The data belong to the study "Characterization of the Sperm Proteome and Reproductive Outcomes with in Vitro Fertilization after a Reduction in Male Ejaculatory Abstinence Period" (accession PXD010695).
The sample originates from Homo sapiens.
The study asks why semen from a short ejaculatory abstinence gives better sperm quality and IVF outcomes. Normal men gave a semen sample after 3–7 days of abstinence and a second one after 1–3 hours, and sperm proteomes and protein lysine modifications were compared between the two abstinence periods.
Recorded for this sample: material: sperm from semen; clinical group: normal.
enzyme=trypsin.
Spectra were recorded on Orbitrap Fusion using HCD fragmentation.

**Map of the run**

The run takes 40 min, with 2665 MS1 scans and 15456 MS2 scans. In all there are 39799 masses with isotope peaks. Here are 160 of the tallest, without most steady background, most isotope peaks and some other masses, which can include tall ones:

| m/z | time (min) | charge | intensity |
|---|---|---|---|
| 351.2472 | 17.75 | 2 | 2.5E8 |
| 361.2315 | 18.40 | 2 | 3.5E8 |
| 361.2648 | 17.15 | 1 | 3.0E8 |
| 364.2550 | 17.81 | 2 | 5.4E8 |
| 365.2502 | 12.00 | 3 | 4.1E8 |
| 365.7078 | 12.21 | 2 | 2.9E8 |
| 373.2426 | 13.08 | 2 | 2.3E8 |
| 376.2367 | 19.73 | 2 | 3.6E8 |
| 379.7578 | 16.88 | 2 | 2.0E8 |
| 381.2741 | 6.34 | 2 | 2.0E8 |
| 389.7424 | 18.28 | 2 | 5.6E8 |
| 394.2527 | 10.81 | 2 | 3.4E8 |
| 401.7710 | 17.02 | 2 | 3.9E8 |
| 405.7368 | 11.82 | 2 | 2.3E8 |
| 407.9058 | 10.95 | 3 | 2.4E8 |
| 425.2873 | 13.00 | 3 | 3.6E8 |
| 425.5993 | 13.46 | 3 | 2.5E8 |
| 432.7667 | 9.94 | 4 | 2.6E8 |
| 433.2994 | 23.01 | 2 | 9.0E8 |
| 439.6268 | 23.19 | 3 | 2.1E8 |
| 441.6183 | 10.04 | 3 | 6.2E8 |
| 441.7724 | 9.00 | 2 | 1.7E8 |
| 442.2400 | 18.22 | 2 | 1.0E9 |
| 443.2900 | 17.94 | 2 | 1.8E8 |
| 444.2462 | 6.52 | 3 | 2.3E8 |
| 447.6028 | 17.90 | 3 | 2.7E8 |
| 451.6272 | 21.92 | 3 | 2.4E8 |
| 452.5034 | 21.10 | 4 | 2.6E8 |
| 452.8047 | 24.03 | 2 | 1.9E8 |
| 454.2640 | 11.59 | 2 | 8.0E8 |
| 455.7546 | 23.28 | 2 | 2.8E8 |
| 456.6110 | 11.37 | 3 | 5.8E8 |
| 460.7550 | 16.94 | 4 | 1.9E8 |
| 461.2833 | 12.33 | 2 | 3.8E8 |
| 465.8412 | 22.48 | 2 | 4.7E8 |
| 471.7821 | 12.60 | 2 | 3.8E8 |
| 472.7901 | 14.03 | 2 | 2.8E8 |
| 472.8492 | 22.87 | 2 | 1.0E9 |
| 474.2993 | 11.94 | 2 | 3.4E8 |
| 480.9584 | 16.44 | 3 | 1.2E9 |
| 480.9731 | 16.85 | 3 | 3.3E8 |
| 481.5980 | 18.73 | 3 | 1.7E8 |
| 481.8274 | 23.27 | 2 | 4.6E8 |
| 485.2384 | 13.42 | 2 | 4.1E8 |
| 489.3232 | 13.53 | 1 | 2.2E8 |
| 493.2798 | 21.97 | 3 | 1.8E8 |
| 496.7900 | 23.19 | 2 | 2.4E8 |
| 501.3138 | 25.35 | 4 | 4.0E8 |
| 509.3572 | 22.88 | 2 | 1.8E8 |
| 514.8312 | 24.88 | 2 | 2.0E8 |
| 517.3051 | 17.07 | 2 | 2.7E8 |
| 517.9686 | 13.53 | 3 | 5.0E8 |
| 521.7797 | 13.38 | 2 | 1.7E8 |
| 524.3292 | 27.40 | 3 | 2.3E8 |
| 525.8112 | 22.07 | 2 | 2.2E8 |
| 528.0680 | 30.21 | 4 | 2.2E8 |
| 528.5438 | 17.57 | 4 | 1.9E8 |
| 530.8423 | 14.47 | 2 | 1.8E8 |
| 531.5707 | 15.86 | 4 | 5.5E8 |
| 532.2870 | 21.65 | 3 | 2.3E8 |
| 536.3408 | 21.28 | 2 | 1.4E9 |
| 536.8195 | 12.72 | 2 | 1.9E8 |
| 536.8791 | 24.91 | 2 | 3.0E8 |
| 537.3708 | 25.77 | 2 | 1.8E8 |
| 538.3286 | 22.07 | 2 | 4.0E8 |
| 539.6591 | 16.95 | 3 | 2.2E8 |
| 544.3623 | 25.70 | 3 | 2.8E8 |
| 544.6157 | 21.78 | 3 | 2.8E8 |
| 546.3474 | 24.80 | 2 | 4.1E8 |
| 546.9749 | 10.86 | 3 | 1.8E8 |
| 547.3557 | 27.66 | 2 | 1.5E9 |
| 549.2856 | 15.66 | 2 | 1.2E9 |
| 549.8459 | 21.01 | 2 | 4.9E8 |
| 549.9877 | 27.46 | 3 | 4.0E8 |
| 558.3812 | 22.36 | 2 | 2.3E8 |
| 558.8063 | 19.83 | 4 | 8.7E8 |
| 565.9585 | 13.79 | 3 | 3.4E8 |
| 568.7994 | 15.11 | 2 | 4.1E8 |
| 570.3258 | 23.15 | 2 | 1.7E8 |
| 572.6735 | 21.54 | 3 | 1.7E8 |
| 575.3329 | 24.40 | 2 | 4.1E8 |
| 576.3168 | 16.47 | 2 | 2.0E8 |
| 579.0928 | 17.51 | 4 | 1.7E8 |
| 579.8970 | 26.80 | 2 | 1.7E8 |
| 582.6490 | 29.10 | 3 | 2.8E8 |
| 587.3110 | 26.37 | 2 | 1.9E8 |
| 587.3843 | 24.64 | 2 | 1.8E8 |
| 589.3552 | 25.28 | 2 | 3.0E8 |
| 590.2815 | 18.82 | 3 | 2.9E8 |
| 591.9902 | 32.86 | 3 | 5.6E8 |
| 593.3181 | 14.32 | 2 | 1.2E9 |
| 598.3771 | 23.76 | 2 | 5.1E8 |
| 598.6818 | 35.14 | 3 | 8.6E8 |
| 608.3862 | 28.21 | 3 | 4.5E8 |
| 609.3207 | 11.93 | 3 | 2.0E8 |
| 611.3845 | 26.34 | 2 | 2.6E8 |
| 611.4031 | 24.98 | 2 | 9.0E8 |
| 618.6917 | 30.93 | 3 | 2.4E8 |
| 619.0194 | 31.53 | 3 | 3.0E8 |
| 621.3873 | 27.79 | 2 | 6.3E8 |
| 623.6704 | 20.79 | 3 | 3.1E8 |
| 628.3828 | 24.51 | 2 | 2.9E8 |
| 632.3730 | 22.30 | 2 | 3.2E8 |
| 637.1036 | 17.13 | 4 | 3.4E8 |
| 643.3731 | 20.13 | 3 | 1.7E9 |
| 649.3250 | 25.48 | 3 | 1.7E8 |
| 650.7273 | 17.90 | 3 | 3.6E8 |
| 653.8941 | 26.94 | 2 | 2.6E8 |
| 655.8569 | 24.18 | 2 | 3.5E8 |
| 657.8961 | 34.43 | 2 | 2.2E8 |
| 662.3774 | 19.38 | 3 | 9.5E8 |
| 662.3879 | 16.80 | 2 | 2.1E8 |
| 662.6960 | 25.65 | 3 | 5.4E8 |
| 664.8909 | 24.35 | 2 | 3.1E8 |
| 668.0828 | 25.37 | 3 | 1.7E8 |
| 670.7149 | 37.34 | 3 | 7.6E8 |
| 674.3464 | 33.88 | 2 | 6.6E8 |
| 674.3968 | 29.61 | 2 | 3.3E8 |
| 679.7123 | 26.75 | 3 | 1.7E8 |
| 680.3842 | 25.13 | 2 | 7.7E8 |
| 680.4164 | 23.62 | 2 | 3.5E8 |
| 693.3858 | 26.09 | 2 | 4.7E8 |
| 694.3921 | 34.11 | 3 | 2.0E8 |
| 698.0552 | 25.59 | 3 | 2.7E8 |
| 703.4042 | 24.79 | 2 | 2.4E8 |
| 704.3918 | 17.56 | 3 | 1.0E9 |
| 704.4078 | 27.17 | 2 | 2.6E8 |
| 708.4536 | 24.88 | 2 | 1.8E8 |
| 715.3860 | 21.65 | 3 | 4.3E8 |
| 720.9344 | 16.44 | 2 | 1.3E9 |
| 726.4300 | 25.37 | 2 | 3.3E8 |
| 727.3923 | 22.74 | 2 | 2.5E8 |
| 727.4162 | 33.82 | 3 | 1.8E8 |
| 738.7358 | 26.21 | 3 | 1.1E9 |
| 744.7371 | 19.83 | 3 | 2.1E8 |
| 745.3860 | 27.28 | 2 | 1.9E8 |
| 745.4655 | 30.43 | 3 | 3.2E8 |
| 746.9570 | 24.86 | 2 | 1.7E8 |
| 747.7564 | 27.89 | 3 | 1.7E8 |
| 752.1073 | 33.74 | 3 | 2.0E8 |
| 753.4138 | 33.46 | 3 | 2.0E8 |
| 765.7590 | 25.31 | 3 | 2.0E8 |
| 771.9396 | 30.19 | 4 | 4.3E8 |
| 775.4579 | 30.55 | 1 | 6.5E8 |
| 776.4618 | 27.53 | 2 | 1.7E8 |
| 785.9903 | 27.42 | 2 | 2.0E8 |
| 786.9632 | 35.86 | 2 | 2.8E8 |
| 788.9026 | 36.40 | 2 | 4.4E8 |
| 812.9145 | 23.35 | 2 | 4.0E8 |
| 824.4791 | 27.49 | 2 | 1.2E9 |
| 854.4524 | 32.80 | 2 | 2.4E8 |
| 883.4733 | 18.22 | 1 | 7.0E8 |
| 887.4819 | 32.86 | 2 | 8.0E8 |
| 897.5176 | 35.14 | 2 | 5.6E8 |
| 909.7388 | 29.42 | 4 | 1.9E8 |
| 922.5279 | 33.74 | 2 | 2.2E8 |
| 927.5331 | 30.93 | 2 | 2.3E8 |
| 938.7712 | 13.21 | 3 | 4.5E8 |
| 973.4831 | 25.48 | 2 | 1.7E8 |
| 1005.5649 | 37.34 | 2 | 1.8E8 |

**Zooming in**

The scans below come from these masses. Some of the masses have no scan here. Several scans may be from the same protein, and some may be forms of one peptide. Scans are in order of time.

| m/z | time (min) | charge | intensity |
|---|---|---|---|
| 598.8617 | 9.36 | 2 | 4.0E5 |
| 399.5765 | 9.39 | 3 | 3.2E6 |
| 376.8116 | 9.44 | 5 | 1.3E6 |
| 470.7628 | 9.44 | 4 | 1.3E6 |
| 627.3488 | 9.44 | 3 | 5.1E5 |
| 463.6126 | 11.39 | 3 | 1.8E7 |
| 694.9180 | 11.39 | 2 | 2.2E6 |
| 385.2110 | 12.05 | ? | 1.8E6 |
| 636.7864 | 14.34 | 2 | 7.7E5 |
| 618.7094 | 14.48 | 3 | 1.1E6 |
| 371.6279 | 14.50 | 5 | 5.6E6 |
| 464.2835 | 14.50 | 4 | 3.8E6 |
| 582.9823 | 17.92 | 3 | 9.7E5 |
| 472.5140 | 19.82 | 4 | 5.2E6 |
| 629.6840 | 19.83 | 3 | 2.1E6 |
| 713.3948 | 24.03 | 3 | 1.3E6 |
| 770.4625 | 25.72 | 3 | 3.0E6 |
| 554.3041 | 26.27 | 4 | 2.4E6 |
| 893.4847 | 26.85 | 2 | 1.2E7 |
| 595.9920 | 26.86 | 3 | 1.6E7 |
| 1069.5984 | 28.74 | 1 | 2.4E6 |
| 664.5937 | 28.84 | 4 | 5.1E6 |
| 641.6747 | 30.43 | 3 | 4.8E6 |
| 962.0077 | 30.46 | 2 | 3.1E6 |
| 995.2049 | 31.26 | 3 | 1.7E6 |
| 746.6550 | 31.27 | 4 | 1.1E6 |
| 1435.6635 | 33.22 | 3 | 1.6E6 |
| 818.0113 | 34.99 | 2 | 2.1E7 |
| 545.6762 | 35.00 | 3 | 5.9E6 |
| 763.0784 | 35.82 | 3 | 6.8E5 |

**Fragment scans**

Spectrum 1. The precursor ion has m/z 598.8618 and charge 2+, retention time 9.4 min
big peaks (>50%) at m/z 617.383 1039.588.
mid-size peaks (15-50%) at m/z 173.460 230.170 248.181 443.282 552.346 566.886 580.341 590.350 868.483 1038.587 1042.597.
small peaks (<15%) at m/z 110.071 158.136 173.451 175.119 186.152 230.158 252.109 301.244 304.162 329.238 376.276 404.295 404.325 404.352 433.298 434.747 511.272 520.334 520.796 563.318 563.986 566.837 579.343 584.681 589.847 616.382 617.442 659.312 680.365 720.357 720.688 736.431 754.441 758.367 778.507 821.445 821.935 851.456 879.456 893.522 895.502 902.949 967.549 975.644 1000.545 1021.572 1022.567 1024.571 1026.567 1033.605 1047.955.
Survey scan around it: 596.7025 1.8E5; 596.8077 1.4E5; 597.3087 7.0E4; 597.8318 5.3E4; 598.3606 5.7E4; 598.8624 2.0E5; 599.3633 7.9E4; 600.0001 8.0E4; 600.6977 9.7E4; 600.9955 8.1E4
Potential peptides:
- [+229.1629]-VNHPGSK[+229.1629] - 98%
Source protein: Nucleobindin-2 (NUCB2, P80303)
What each peak is: 110.071 imm H | 230.170 intact tag | 252.109 internal NH | 301.244 a_1 | 329.238 b_1 | 376.276 y_1 | 434.747 y_6(2+) | 443.282 b_2 | 520.334 y_3 | 552.346 a_3 | 563.318 b_3-NH3 | 580.341 b_3 | 590.350 parent-NH3(2+) | 617.383 y_4 | 736.431 y_5-H2O | 754.441 y_5 | 821.445 b_6 | 851.456 y_6-NH3 | 868.483 y_6

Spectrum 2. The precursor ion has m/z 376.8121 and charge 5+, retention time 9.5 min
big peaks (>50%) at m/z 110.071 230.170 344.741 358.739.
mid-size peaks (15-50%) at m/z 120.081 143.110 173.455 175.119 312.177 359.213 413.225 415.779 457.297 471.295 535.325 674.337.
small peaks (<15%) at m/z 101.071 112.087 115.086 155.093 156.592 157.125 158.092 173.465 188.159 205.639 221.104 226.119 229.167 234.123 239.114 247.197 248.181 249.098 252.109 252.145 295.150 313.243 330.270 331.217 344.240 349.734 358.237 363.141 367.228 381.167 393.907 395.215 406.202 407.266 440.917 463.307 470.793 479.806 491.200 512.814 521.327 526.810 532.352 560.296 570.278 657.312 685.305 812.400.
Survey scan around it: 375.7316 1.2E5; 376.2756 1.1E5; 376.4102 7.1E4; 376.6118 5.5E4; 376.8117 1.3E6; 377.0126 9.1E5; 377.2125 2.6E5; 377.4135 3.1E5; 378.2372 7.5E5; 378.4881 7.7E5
Potential peptides:
- [+229.1629]-EK[+229.1629]PQQHNFTHR - 99%
Source protein: Transducin beta-like protein 2 (TBL2, Q9Y4P3)
What each peak is: 101.071 imm Q | 110.071 imm H | 112.087 imm R-NH3 | 120.081 imm F | 156.592 y_2(2+) | 158.092 y_1-NH3 | 175.119 y_1 | 221.104 internal TH-H2O | 226.119 internal PQ | 230.170 intact tag | 239.114 internal TH | 252.109 internal HN | 295.150 y_2-NH3 | 312.177 y_2 | 331.217 a_1 | 349.734 b_2-H2O(2+) | 358.739 b_2(2+) | 359.213 b_1 | 395.215 y_3-H2O | 406.202 y_6(2+) | 407.266 b_3(2+) | 413.225 y_3 | 440.917 b_7(3+) | 471.295 b_4(2+) | 526.810 b_5-NH3(2+) | 535.325 b_5(2+) | 560.296 y_4 | 657.312 y_5-NH3 | 674.337 y_5

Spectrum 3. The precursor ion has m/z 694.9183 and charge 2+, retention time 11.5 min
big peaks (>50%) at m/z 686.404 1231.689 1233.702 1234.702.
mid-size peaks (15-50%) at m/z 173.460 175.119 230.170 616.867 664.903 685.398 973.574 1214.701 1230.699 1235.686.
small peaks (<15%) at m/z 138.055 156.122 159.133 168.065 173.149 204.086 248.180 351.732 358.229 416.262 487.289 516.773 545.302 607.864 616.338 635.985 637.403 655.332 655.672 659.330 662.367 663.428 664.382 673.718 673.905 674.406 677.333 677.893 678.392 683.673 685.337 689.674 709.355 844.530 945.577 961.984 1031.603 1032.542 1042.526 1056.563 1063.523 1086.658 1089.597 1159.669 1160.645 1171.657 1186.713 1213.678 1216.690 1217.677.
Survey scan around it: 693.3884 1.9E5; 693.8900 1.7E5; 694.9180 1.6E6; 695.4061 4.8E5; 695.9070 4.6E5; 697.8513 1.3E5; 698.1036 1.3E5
Potential peptides:
- [+229.1629]-QK[+229.1629]EELQR - 95%
Source protein: Nucleobindin-2 (NUCB2, P80303)
What each peak is: 175.119 y_1 | 230.170 intact tag | 358.229 b_1 | 416.262 y_3 | 487.289 b_4(2+) | 545.302 y_4 | 607.864 b_6(2+) | 686.404 parent-NH3(2+) | 844.530 b_3 | 945.577 a_4 | 973.574 b_4 | 1031.603 y_6 | 1086.658 b_5

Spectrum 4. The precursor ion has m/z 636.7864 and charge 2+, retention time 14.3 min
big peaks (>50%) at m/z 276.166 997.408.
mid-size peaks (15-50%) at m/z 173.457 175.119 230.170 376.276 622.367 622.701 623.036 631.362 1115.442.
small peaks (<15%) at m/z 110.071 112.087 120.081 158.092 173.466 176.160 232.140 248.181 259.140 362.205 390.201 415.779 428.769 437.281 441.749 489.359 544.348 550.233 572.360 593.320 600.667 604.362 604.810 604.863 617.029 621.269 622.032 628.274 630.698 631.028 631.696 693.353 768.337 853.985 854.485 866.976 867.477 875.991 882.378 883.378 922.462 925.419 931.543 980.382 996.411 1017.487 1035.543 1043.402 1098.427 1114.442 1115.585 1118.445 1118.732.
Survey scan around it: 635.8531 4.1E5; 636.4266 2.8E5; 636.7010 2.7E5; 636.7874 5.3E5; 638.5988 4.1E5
Potential peptides:
- [+229.1629]-C[+57.0215]C[+57.0215]AFNDTR - 99%
Source protein: Cell division cycle protein 23 homolog (CDC23, Q9UJX2)
What each peak is: 112.087 imm R-NH3 | 120.081 imm F | 158.092 y_1-NH3 | 175.119 y_1 | 230.170 intact tag | 259.140 y_2-NH3 | 276.166 y_2 | 362.205 a_1 | 390.201 b_1 | 550.233 b_2 | 621.269 b_3 | 628.274 parent-NH3(2+) | 768.337 b_4 | 882.378 b_5 | 883.378 y_7 | 980.382 b_6-NH3 | 997.408 b_6

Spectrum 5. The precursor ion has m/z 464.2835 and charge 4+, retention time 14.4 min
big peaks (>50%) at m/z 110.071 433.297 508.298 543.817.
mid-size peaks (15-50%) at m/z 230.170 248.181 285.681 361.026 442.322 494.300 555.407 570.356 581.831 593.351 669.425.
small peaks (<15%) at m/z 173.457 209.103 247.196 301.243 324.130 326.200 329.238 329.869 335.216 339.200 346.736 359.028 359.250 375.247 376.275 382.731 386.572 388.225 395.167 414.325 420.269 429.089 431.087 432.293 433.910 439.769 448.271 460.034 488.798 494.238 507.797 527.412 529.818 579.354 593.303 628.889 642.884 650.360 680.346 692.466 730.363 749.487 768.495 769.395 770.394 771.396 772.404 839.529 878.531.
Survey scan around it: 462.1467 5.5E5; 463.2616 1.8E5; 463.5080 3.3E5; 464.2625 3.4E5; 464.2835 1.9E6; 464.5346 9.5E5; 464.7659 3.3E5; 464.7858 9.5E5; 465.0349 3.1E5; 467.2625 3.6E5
Potential peptides:
- [+229.1629]-VILHGEHAVVHGK[+229.1629] - 99%
Source protein: Mevalonate kinase (MVK, Q03426)
What each peak is: 110.071 imm H | 209.103 internal HA | 230.170 intact tag | 285.681 y_3(2+) | 301.243 a_1 | 324.130 internal HGE | 326.200 y_7(3+) | 329.238 b_1 | 335.216 y_4(2+) | 339.200 b_7(3+) | 346.736 b_4(2+) | 359.250 y_1-NH3 | 375.247 b_5(2+) | 376.275 y_1 | 388.225 y_9(3+) | 395.167 internal GEHA | 414.325 a_2 | 420.269 y_6(2+) | 433.297 y_2 | 433.910 y_10(3+) | 439.769 b_6(2+) | 442.322 b_2 | 488.798 y_7(2+) | 508.298 b_7(2+) | 527.412 a_3 | 543.817 b_8(2+) | 555.407 b_3 | 570.356 y_3 | 581.831 y_9(2+) | 593.351 b_9(2+) | 642.884 b_10(2+) | 650.360 y_10(2+) | 669.425 y_4 | 692.466 b_4 | 749.487 b_5 | 768.495 y_5 | 839.529 y_6 | 878.531 b_6

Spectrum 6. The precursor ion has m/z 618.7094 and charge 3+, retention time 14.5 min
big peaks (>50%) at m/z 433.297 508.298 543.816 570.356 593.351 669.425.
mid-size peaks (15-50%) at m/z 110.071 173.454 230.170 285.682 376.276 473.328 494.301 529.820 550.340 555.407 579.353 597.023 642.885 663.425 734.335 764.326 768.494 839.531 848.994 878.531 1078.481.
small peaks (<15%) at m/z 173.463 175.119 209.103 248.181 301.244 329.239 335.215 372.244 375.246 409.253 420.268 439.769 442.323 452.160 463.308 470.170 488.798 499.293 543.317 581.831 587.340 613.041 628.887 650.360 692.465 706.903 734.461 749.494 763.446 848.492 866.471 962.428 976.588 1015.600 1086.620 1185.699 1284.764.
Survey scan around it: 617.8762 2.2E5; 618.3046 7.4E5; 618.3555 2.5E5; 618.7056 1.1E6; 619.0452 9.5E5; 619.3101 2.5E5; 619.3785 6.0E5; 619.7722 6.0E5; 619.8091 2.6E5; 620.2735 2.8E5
The same neutral mass as scan 5, in a different charge state and at about the same time. Recurring here: that scan's y_4, y_4(2+), y_5, y_6, y_6(2+), y_7(2+), y_9(2+) and y_10(2+).
Potential peptides:
- [+229.1629]-VILHGEHAVVHGK[+229.1629] - 99%
Source protein: Mevalonate kinase (MVK, Q03426)
What each peak is: 110.071 imm H | 209.103 internal HA | 230.170 intact tag | 285.682 y_3(2+) | 301.244 a_1 | 329.239 b_1 | 335.215 y_4(2+) | 375.246 b_5(2+) | 376.276 y_1 | 420.268 y_6(2+) | 433.297 y_2 | 439.769 b_6(2+) | 442.323 b_2 | 488.798 y_7(2+) | 499.293 b_7-H2O(2+) | 508.298 b_7(2+) | 543.816 b_8(2+) | 555.407 b_3 | 570.356 y_3 | 581.831 y_9(2+) | 593.351 b_9(2+) | 642.885 b_10(2+) | 650.360 y_10(2+) | 669.425 y_4 | 692.465 b_4 | 706.903 y_11(2+) | 749.494 b_5 | 763.446 y_12(2+) | 768.494 y_5 | 839.531 y_6 | 878.531 b_6 | 976.588 y_7 | 1086.620 b_8 | 1185.699 b_9 | 1284.764 b_10

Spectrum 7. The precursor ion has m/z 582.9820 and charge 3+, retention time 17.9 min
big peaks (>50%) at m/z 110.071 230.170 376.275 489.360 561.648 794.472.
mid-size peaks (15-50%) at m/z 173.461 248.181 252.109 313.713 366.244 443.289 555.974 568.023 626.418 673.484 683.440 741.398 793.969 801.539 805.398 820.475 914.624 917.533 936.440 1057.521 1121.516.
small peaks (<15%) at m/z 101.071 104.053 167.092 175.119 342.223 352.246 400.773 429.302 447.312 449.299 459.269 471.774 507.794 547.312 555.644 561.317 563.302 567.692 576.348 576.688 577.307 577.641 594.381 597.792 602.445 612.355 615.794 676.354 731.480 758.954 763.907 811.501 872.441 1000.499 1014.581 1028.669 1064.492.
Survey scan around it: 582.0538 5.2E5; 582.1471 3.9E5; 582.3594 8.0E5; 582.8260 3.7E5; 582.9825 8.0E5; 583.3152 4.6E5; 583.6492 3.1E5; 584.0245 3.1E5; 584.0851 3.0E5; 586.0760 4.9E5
Potential peptides:
- [+229.1629]-AM[+15.9949]VEEMQGHLK[+229.1629] - 99%
Source protein: Transducin beta-like protein 2 (TBL2, Q9Y4P3)
What each peak is: 101.071 imm Q | 104.053 imm M | 110.071 imm H | 230.170 intact tag | 313.713 y_3(2+) | 342.223 y_4(2+) | 376.275 y_1 | 471.774 y_6(2+) | 489.360 y_2 | 547.312 b_3 | 561.648 parent-CH4SO(3+) | 577.307 parent-NH3(3+) | 577.641 parent-NH3(3+)+i | 612.355 b_4-CH4SO | 626.418 y_3 | 676.354 b_4 | 683.440 y_4 | 741.398 b_5-CH4SO | 794.472 y_5-NH3 | 805.398 b_5 | 811.501 y_5 | 872.441 b_6-CH4SO | 936.440 b_6 | 1000.499 b_7-CH4SO | 1057.521 b_8-CH4SO | 1064.492 b_7 | 1121.516 b_8
Likely also present: [+229.1629]-GK[+229.1629]SPPPEFAK[+229.1629] [z=3] - 447.312 y_2 | 594.381 y_3 | 731.480 b_3 | 820.475 y_5 | 917.533 y_6 | 1014.581 y_7

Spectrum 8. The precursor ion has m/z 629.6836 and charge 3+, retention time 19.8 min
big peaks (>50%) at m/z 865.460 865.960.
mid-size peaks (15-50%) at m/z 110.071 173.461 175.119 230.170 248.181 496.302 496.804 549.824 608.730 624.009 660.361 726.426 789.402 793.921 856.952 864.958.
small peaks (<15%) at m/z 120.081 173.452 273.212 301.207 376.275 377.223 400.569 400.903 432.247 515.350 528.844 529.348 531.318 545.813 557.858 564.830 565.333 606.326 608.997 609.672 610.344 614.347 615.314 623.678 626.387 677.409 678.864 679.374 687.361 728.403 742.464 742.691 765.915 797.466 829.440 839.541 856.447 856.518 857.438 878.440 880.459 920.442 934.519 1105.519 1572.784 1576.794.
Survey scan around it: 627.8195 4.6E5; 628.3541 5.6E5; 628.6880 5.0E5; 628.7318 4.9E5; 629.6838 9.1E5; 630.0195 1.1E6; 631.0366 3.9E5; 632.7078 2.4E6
Potential peptides:
- [+229.1629]-AMVEEMQGHLK[+229.1629]R - 99%
Source protein: Transducin beta-like protein 2 (TBL2, Q9Y4P3)
What each peak is: 110.071 imm H | 175.119 y_1 | 230.170 intact tag | 273.212 a_1 | 301.207 b_1 | 432.247 b_2 | 515.350 y_2-NH3 | 531.318 b_3 | 549.824 y_7(2+) | 614.347 y_8(2+) | 623.678 parent-H2O(3+) | 624.009 parent-NH3(3+) | 660.361 b_4 | 678.864 y_9(2+) | 728.403 y_10(2+) | 789.402 b_5 | 793.921 y_11(2+) | 839.541 y_5 | 920.442 b_6 | 1105.519 b_8
Likely also present: [+229.1629]-ILTANNPHAPQNIVR [z=3] - 726.426 y_6 | 742.464 b_5 | 797.466 y_7 | 934.519 y_8

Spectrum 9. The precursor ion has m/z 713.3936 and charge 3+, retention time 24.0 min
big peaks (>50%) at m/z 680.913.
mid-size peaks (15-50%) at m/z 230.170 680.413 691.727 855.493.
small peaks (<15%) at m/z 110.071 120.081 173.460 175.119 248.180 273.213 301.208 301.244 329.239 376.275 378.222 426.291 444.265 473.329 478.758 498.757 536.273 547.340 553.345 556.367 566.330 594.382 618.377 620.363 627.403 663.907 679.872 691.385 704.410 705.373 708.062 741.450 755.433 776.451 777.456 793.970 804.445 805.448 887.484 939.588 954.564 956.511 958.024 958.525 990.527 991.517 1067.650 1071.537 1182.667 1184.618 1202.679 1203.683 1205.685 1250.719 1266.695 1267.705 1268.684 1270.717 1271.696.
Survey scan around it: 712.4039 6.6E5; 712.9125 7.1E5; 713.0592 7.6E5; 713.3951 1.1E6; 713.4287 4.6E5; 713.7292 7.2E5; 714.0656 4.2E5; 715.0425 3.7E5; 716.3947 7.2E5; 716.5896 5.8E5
Potential peptides: no reliable match

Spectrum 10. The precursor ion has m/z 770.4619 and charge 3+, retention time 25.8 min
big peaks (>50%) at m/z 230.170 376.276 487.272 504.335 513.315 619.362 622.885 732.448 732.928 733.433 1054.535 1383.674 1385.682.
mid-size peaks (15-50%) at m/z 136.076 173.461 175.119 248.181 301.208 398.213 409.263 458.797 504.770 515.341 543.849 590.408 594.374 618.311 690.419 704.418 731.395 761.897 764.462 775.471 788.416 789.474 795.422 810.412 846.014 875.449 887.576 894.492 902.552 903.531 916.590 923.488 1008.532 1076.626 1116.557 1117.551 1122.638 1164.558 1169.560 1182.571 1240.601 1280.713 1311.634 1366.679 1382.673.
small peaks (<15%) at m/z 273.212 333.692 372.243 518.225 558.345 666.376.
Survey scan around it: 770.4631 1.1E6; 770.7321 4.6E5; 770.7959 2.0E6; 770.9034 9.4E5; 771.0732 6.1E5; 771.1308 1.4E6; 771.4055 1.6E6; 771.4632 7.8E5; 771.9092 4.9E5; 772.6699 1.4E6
Potential peptides:
- [+229.1629]-TK[+229.1629]EVIGTGYGILDQK[+229.1629] - 99%
Source protein: Protein canopy homolog 3 (CNPY3, Q9BT09)
What each peak is: 136.076 imm Y | 230.170 intact tag | 376.276 y_1 | 409.263 b_3(2+) | 458.797 b_4(2+) | 504.335 y_2 | 515.341 b_5(2+) | 543.849 b_6(2+) | 594.374 b_7(2+) | 619.362 y_3 | 622.885 b_8(2+) | 704.418 b_9(2+) | 732.448 y_4 | 732.928 b_10(2+) | 733.433 b_10(2+)+i | 764.462 parent-H2O(3+) | 789.474 b_11(2+) | 846.014 b_12(2+) | 902.552 y_6 | 903.531 b_13(2+) | 916.590 b_4 | 1122.638 y_8 | 1280.713 y_10
Likely also present: [+229.1629]-HALDEVNLASC[+57.0215]QLDPAGLR [z=3] - 175.119 y_1 | 513.315 y_5 | 666.376 b_4 | 795.422 b_5 | 894.492 b_6 | 1008.532 b_7

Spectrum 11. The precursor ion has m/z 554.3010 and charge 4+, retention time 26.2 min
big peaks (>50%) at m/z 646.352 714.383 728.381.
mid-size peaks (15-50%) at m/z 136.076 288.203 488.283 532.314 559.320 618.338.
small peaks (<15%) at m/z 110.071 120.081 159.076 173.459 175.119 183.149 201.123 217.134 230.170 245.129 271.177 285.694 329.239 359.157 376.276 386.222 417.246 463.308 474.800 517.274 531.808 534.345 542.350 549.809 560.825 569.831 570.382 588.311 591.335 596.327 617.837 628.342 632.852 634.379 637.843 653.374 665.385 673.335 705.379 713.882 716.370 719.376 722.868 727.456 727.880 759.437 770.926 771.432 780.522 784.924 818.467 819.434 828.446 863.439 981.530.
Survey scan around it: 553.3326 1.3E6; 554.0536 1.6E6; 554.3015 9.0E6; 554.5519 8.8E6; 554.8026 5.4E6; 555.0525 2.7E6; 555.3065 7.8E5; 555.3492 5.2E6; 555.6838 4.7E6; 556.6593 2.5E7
Potential peptides:
- [+229.1629]-VFDK[+229.1629]DGN[+0.9840]GYISAAELR - 98%
Source protein: Calmodulin-1 (CALM1, P0DP23)
What each peak is: 120.081 imm F | 136.076 imm Y | 159.076 internal SA | 175.119 y_1 | 201.123 internal IS | 230.170 intact tag | 271.177 y_2-NH3 | 288.203 y_2 | 329.239 b_1 | 359.157 internal SAAE | 417.246 y_3 | 474.800 b_4(2+) | 488.283 y_4 | 532.314 b_5(2+) | 559.320 y_5 | 560.825 b_6(2+) | 591.335 b_3 | 618.338 b_7(2+) | 628.342 y_6-H2O | 637.843 b_8-H2O(2+) | 646.352 y_6 | 719.376 b_9-H2O(2+) | 728.381 b_9(2+) | 759.437 y_7 | 784.924 b_10(2+) | 819.434 b_11-H2O(2+) | 828.446 b_11(2+)

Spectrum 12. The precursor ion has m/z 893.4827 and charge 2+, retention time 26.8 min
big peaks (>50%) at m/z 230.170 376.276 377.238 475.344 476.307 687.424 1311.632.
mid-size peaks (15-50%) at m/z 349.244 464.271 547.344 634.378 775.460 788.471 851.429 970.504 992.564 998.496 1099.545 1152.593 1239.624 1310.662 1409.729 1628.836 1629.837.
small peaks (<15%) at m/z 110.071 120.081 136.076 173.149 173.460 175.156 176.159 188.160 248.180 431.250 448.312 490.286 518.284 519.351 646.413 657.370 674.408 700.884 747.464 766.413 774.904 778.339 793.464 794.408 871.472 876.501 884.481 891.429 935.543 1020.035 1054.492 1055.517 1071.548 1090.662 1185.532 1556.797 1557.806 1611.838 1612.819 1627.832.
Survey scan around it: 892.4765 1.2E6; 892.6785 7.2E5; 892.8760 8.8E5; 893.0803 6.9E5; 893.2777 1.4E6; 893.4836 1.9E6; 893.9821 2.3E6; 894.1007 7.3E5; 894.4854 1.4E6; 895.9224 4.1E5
Potential peptides:
- [+229.1629]-FVASC[+57.0215]GFTPDVK[+229.1629] - 99%
Source protein: Transducin beta-like protein 2 (TBL2, Q9Y4P3)
What each peak is: 120.081 imm F | 230.170 intact tag | 349.244 a_1 | 376.276 y_1 | 377.238 b_1 | 448.312 a_2 | 475.344 y_2 | 476.307 b_2 | 519.351 a_3 | 547.344 b_3 | 634.378 b_4 | 687.424 y_4 | 766.413 a_5 | 788.471 y_5 | 794.408 b_5 | 851.429 b_6 | 884.481 parent-H2O(2+) | 935.543 y_6 | 970.504 a_7 | 992.564 y_7 | 998.496 b_7 | 1071.548 a_8 | 1099.545 b_8 | 1152.593 y_8 | 1239.624 y_9 | 1310.662 y_10 | 1311.632 b_10 | 1409.729 y_11

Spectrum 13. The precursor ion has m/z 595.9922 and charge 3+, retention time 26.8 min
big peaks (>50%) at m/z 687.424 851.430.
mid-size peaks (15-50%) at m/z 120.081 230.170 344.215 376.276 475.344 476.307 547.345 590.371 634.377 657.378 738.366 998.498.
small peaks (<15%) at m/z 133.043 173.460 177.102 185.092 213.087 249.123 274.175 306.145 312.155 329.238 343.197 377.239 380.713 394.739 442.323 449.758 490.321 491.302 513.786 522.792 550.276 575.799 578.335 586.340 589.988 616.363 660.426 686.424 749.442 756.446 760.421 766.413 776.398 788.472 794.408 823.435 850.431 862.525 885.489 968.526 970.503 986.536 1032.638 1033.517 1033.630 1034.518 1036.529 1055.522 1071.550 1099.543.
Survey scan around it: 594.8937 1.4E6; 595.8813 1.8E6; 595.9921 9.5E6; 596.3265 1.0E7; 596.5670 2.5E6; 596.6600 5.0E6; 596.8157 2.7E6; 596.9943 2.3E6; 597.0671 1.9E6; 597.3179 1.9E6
Same neutral mass as scan 12, in a different charge state and at about the same time. The peaks in common include that scan's b_5, b_6, b_7, b_8, y_1, y_2, y_4 and y_5.
Potential peptides:
- [+229.1629]-FVASC[+57.0215]GFTPDVK[+229.1629] - 99%
Source protein: Transducin beta-like protein 2 (TBL2, Q9Y4P3)
What each peak is: 120.081 imm F | 133.043 imm C(cam) | 185.092 internal PD-CO | 213.087 internal PD | 230.170 intact tag | 249.123 internal FT | 306.145 internal GFT | 312.155 internal PDV | 344.215 y_4(2+) | 376.276 y_1 | 377.239 b_1 | 394.739 y_5(2+) | 475.344 y_2 | 476.307 b_2 | 547.345 b_3 | 589.988 parent-H2O(3+) | 590.371 y_3 | 616.363 b_4-H2O | 634.377 b_4 | 687.424 y_4 | 766.413 a_5 | 776.398 b_5-H2O | 788.472 y_5 | 794.408 b_5 | 823.435 a_6 | 851.430 b_6 | 970.503 a_7 | 998.498 b_7 | 1071.550 a_8 | 1099.543 b_8

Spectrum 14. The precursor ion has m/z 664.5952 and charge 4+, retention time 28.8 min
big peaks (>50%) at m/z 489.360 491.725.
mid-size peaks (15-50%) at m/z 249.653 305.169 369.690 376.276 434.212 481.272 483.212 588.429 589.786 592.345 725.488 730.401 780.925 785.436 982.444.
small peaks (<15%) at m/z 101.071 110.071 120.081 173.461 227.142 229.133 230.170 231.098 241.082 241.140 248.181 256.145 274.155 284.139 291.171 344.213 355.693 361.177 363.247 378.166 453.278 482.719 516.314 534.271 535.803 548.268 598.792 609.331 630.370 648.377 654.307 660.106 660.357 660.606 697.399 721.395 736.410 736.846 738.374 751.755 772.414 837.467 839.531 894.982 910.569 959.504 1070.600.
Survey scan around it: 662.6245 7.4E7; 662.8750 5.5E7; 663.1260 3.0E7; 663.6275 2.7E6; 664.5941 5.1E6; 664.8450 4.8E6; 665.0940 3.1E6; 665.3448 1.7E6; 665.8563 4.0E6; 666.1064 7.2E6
Potential peptides:
- [+229.1629]-NHQEEDLTEFLC[+57.0215]ANHVLK[+229.1629] - 99%
Source protein: Protein canopy homolog 3 (CNPY3, Q9BT09)
What each peak is: 101.071 imm Q | 110.071 imm H | 120.081 imm F | 230.170 intact tag | 231.098 internal TE | 241.140 b_2(2+) | 305.169 b_3(2+) | 344.213 b_1 | 361.177 b_4-NH3(2+) | 363.247 y_4(2+) | 369.690 b_4(2+) | 376.276 y_1 | 378.166 internal TEF | 434.212 b_5(2+) | 453.278 a_2 | 481.272 b_2 | 482.719 b_6-H2O(2+) | 483.212 b_6-NH3(2+) | 489.360 y_2 | 491.725 b_6(2+) | 535.803 y_7(2+) | 548.268 b_7(2+) | 588.429 y_3 | 589.786 b_8-H2O(2+) | 592.345 y_8(2+) | 598.792 b_8(2+) | 609.331 b_3 | 654.307 b_9-H2O(2+) | 721.395 y_10-H2O(2+) | 725.488 y_4 | 730.401 y_10(2+) | 736.846 b_10(2+) | 738.374 b_4 | 772.414 y_11-NH3(2+) | 780.925 y_11(2+) | 837.467 y_12(2+) | 839.531 y_5 | 894.982 y_13(2+) | 910.569 y_6 | 959.504 y_14(2+) | 982.444 b_6 | 1070.600 y_7

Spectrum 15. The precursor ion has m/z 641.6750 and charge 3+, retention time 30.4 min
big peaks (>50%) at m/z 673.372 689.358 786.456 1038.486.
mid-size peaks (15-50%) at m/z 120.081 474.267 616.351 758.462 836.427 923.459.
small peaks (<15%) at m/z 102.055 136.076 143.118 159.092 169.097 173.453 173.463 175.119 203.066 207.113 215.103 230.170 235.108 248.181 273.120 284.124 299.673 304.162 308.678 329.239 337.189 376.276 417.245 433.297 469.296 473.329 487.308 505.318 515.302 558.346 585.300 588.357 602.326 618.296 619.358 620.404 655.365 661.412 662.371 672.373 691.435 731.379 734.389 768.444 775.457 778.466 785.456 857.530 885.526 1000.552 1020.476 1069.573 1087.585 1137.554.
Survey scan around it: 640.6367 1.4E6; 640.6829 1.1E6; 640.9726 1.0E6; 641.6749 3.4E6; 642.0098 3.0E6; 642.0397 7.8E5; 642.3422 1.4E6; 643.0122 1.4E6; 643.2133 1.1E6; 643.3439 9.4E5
Potential peptides:
- [+229.1629]-VGTEGLVDSFSQGLER - 99%
Source protein: Serine/threonine-protein phosphatase 6 regulatory subunit 2 (PPP6R2, O75170)
What each peak is: 102.055 imm E | 120.081 imm F | 175.119 y_1 | 203.066 internal DS | 207.113 internal SF-CO | 215.103 internal VD | 230.170 intact tag | 235.108 internal SF | 273.120 internal SQG | 304.162 y_2 | 329.239 b_1 | 417.245 y_3 | 469.296 b_3-H2O | 474.267 y_4 | 487.308 b_3 | 585.300 y_5-NH3 | 588.357 a_4 | 602.326 y_5 | 616.351 b_4 | 655.365 b_5-H2O | 673.372 b_5 | 689.358 y_6 | 758.462 a_6 | 768.444 b_6-H2O | 786.456 b_6 | 836.427 y_7 | 857.530 a_7 | 885.526 b_7 | 923.459 y_8 | 1000.552 b_8 | 1020.476 y_9-H2O | 1038.486 y_9 | 1069.573 b_9-H2O | 1087.585 b_9 | 1137.554 y_10

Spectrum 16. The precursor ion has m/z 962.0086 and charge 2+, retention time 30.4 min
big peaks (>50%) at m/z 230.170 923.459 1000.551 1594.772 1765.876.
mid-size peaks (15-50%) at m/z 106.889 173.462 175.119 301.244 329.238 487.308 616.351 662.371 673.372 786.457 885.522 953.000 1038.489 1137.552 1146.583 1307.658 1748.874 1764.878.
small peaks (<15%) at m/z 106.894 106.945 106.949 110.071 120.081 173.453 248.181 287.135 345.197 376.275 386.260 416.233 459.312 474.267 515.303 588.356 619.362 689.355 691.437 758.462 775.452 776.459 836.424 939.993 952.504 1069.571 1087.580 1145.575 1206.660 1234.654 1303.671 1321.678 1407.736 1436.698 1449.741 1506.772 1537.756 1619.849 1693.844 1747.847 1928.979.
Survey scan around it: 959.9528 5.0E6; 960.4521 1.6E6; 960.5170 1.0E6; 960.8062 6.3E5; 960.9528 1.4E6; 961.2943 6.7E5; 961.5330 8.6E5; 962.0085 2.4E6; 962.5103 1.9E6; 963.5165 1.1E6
The same neutral mass as scan 15, at another charge and at about the same time. The peaks in common include that scan's b_9, y_1, y_4, y_6, y_7, y_8, y_9 and y_10.
Potential peptides:
- [+229.1629]-VGTEGLVDSFSQGLER - 99%
Source protein: Serine/threonine-protein phosphatase 6 regulatory subunit 2 (PPP6R2, O75170)
What each peak is: 120.081 imm F | 175.119 y_1 | 230.170 intact tag | 287.135 y_2-NH3 | 301.244 a_1 | 329.238 b_1 | 386.260 b_2 | 459.312 a_3 | 474.267 y_4 | 487.308 b_3 | 588.356 a_4 | 616.351 b_4 | 673.372 b_5 | 689.355 y_6 | 758.462 a_6 | 786.457 b_6 | 836.424 y_7 | 885.522 b_7 | 923.459 y_8 | 953.000 parent-H2O(2+) | 1000.551 b_8 | 1038.489 y_9 | 1069.571 b_9-H2O | 1087.580 b_9 | 1137.552 y_10 | 1206.660 a_10 | 1234.654 b_10 | 1303.671 b_11-H2O | 1307.658 y_12 | 1321.678 b_11 | 1436.698 y_13 | 1449.741 b_12 | 1506.772 b_13 | 1537.756 y_14 | 1594.772 y_15 | 1619.849 b_14

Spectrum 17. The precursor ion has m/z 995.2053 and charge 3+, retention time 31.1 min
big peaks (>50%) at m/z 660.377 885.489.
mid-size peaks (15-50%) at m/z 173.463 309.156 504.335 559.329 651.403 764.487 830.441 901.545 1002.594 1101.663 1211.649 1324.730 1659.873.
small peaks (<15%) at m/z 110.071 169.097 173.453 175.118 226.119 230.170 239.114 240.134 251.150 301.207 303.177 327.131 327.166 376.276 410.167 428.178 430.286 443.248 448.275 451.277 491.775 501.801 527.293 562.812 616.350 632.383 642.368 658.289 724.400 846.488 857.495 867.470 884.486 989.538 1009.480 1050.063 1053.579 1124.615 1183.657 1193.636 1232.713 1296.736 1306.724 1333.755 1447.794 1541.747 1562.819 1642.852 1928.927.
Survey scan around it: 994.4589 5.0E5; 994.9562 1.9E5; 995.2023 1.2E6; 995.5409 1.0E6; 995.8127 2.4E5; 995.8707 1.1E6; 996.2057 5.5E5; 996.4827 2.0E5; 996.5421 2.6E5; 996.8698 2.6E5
Potential peptides:
- [+229.1629]-SLETPQPAASLPDNTMVTHLFQK[+229.1629] - 99%
Source protein: Serine/threonine-protein phosphatase 6 regulatory subunit 2 (PPP6R2, O75170)
What each peak is: 110.071 imm H | 169.097 internal PA | 226.119 internal PQ | 230.170 intact tag | 239.114 internal TH | 240.134 internal PAA | 251.150 internal HL | 309.156 internal TPQ-H2O | 327.131 internal PDN | 327.166 internal TPQ | 376.276 y_1 | 428.178 internal PDNT | 430.286 b_2 | 451.277 y_5(2+) | 501.801 y_6(2+) | 504.335 y_2 | 559.329 b_3 | 632.383 a_4 | 642.368 b_4-H2O | 651.403 y_3 | 658.289 internal PDNTMV | 660.377 b_4 | 724.400 y_10(2+) | 764.487 y_4 | 830.441 y_12(2+) | 857.495 a_6 | 867.470 b_6-H2O | 885.489 b_6 | 901.545 y_5 | 989.538 parent-NH3(3+) | 1002.594 y_6 | 1050.063 y_17(2+) | 1053.579 b_8 | 1101.663 y_7 | 1124.615 b_9 | 1183.657 a_10 | 1193.636 b_10-H2O | 1211.649 b_10 | 1232.713 y_8 | 1296.736 a_11 | 1306.724 b_11-H2O | 1324.730 b_11 | 1333.755 y_9 | 1447.794 y_10 | 1562.819 y_11 | 1642.852 y_12-NH3 | 1659.873 y_12

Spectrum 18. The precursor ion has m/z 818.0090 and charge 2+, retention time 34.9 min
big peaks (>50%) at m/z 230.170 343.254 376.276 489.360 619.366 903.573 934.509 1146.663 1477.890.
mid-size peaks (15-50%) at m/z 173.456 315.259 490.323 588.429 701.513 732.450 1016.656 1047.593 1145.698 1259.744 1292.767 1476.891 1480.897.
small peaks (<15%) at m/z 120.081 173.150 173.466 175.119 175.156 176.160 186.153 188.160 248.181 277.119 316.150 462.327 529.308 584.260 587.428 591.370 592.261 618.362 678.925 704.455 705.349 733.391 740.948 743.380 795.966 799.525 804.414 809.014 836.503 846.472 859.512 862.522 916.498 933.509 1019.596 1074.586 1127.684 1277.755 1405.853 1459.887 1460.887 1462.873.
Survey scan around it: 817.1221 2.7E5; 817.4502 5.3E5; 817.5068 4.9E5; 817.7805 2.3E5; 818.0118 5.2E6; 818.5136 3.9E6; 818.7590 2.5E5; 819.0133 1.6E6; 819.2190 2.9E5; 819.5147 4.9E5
Potential peptides:
- [+229.1629]-LFEISDIVIK[+229.1629] - 99%
Source protein: Phenylalanine--tRNA ligase beta subunit (FARSB, Q9NSD9)
What each peak is: 120.081 imm F | 230.170 intact tag | 277.119 internal FE | 315.259 a_1 | 316.150 internal ISD | 343.254 b_1 | 376.276 y_1 | 462.327 a_2 | 489.360 y_2 | 490.323 b_2 | 588.429 y_3 | 591.370 a_3 | 619.366 b_3 | 701.513 y_4 | 704.455 a_4 | 732.450 b_4 | 809.014 parent-H2O(2+) | 903.573 y_6 | 916.498 b_6-H2O | 934.509 b_6 | 1016.656 y_7 | 1019.596 a_7 | 1047.593 b_7 | 1127.684 y_8-H2O | 1145.698 y_8 | 1146.663 b_8 | 1259.744 b_9 | 1292.767 y_9

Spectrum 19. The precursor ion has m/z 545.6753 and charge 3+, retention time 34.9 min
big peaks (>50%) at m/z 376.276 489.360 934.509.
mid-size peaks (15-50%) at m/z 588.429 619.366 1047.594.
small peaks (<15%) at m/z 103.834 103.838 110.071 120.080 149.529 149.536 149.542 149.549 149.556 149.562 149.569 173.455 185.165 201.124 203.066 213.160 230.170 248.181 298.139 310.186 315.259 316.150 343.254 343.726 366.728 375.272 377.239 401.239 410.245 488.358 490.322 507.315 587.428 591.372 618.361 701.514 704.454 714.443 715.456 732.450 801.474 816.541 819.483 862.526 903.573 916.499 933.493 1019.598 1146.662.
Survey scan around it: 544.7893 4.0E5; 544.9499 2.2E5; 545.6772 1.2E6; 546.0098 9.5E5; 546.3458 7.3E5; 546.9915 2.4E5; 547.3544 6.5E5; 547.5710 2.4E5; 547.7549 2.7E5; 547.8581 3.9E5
The same neutral mass as scan 18, in a different charge state and at about the same time. Shared peaks include scan 18's b_6, b_7, b_8, y_1, y_2, y_3, y_4 and y_6.
Potential peptides:
- [+229.1629]-LFEISDIVIK[+229.1629] - 99%
Source protein: Phenylalanine--tRNA ligase beta subunit (FARSB, Q9NSD9)
What each peak is: 120.080 imm F | 185.165 internal IV-CO | 201.124 internal IS | 203.066 internal SD | 213.160 internal IV | 230.170 intact tag | 298.139 internal ISD-H2O | 315.259 a_1 | 316.150 internal ISD | 343.254 b_1 | 376.276 y_1 | 489.360 y_2 | 490.322 b_2 | 588.429 y_3 | 591.372 a_3 | 619.366 b_3 | 701.514 y_4 | 704.454 a_4 | 714.443 b_4-H2O | 732.450 b_4 | 801.474 b_5-H2O | 816.541 y_5 | 819.483 b_5 | 903.573 y_6 | 916.499 b_6-H2O | 934.509 b_6 | 1019.598 a_7 | 1047.594 b_7 | 1146.662 b_8

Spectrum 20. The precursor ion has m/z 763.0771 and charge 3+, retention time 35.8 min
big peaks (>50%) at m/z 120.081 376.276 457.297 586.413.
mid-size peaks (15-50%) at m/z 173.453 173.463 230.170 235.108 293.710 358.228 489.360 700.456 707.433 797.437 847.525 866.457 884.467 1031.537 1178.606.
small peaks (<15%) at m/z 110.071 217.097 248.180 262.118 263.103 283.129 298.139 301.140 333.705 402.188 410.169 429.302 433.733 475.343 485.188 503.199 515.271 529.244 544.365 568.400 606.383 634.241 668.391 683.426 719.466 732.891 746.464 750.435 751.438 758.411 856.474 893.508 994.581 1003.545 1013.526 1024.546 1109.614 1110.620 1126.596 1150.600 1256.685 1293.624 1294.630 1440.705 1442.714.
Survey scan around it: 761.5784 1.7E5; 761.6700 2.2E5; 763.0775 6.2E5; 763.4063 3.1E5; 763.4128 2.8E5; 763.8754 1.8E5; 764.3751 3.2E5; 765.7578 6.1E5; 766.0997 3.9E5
Potential peptides:
- [+229.1629]-QVPNESFFN[+0.9840]FFNPLK[+229.1629] - 99%
Source protein: Nucleosome assembly protein 1-like 4 (NAP1L4, Q99733)
What each peak is: 120.081 imm F | 217.097 internal SF-H2O | 230.170 intact tag | 235.108 internal SF | 262.118 internal FN | 263.103 internal FN[+0.9840] | 293.710 y_3(2+) | 358.228 b_1 | 376.276 y_1 | 410.169 internal FFN[+0.9840] | 429.302 a_2 | 457.297 b_2 | 489.360 y_2 | 568.400 y_3-H2O | 586.413 y_3 | 668.391 b_4 | 683.426 y_4-NH3 | 700.456 y_4 | 797.437 b_5 | 847.525 y_5 | 856.474 a_6 | 866.457 b_6-H2O | 884.467 b_6 | 1003.545 a_7 | 1013.526 b_7-H2O | 1031.537 b_7 | 1109.614 y_7 | 1110.620 y_7+i | 1178.606 b_8 | 1256.685 y_8 | 1293.624 b_9 | 1294.630 b_9+i | 1440.705 b_10

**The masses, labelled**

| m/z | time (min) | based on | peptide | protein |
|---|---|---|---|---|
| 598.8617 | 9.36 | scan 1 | [+229.1629]-VNHPGSK[+229.1629] | NUCB2 |
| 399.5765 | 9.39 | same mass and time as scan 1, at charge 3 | [+229.1629]-VNHPGSK[+229.1629] | NUCB2 |
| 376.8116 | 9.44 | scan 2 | [+229.1629]-EK[+229.1629]PQQHNFTHR | TBL2 |
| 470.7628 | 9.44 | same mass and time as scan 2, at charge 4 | [+229.1629]-EK[+229.1629]PQQHNFTHR | TBL2 |
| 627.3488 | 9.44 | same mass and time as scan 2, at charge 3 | [+229.1629]-EK[+229.1629]PQQHNFTHR | TBL2 |
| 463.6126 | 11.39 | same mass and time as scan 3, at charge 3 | [+229.1629]-QK[+229.1629]EELQR | NUCB2 |
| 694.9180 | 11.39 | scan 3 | [+229.1629]-QK[+229.1629]EELQR | NUCB2 |
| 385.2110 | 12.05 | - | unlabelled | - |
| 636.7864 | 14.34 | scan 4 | [+229.1629]-C[+57.0215]C[+57.0215]AFNDTR | CDC23 |
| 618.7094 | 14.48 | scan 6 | [+229.1629]-VILHGEHAVVHGK[+229.1629] | MVK |
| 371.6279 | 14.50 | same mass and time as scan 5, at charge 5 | [+229.1629]-VILHGEHAVVHGK[+229.1629] | MVK |
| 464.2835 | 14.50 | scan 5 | [+229.1629]-VILHGEHAVVHGK[+229.1629] | MVK |
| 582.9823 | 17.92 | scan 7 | [+229.1629]-AM[+15.9949]VEEMQGHLK[+229.1629] | TBL2 |
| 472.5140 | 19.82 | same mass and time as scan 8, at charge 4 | [+229.1629]-AMVEEMQGHLK[+229.1629]R | TBL2 |
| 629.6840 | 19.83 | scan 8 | [+229.1629]-AMVEEMQGHLK[+229.1629]R | TBL2 |
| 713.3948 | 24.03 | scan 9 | unlabelled | - |
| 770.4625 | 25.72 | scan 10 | [+229.1629]-TK[+229.1629]EVIGTGYGILDQK[+229.1629] | CNPY3 |
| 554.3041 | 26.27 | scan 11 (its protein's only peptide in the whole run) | [+229.1629]-VFDK[+229.1629]DGN[+0.9840]GYISAAELR | CALM1 (rests on one peptide) |
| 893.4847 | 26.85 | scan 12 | [+229.1629]-FVASC[+57.0215]GFTPDVK[+229.1629] | TBL2 |
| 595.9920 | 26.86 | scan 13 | [+229.1629]-FVASC[+57.0215]GFTPDVK[+229.1629] | TBL2 |
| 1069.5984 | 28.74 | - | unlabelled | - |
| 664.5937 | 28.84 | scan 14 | [+229.1629]-NHQEEDLTEFLC[+57.0215]ANHVLK[+229.1629] | CNPY3 |
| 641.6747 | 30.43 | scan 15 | [+229.1629]-VGTEGLVDSFSQGLER | PPP6R2 |
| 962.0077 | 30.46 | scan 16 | [+229.1629]-VGTEGLVDSFSQGLER | PPP6R2 |
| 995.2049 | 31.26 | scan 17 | [+229.1629]-SLETPQPAASLPDNTMVTHLFQK[+229.1629] | PPP6R2 |
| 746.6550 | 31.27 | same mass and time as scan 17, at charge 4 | [+229.1629]-SLETPQPAASLPDNTMVTHLFQK[+229.1629] | PPP6R2 |
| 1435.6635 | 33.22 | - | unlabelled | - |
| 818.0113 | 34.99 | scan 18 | [+229.1629]-LFEISDIVIK[+229.1629] | FARSB |
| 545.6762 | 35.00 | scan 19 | [+229.1629]-LFEISDIVIK[+229.1629] | FARSB |
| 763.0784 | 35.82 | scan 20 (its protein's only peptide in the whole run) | [+229.1629]-QVPNESFFN[+0.9840]FFNPLK[+229.1629] | NAP1L4 (rests on one peptide) |

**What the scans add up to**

- Scans 1 and 3: 2 peptides of Nucleobindin-2 (NUCB2, P80303). These scans cover residues 220-226 and 371-377 of its 420 residues.
- Scans 2, 7, 8, 12 and 13: 4 peptides of Transducin beta-like protein 2 (TBL2, Q9Y4P3). These scans cover residues 70-80, 243-254 and 407-418 of its 447 residues.
- Scans 10 and 14: 2 peptides of Protein canopy homolog 3 (CNPY3, Q9BT09). These scans cover residues 69-83 and 183-200 of its 278 residues.
- Scans 15, 16 and 17: 2 peptides of Serine/threonine-protein phosphatase 6 regulatory subunit 2 (PPP6R2, O75170). These scans cover residues 281-296 and 427-449 of its 966 residues.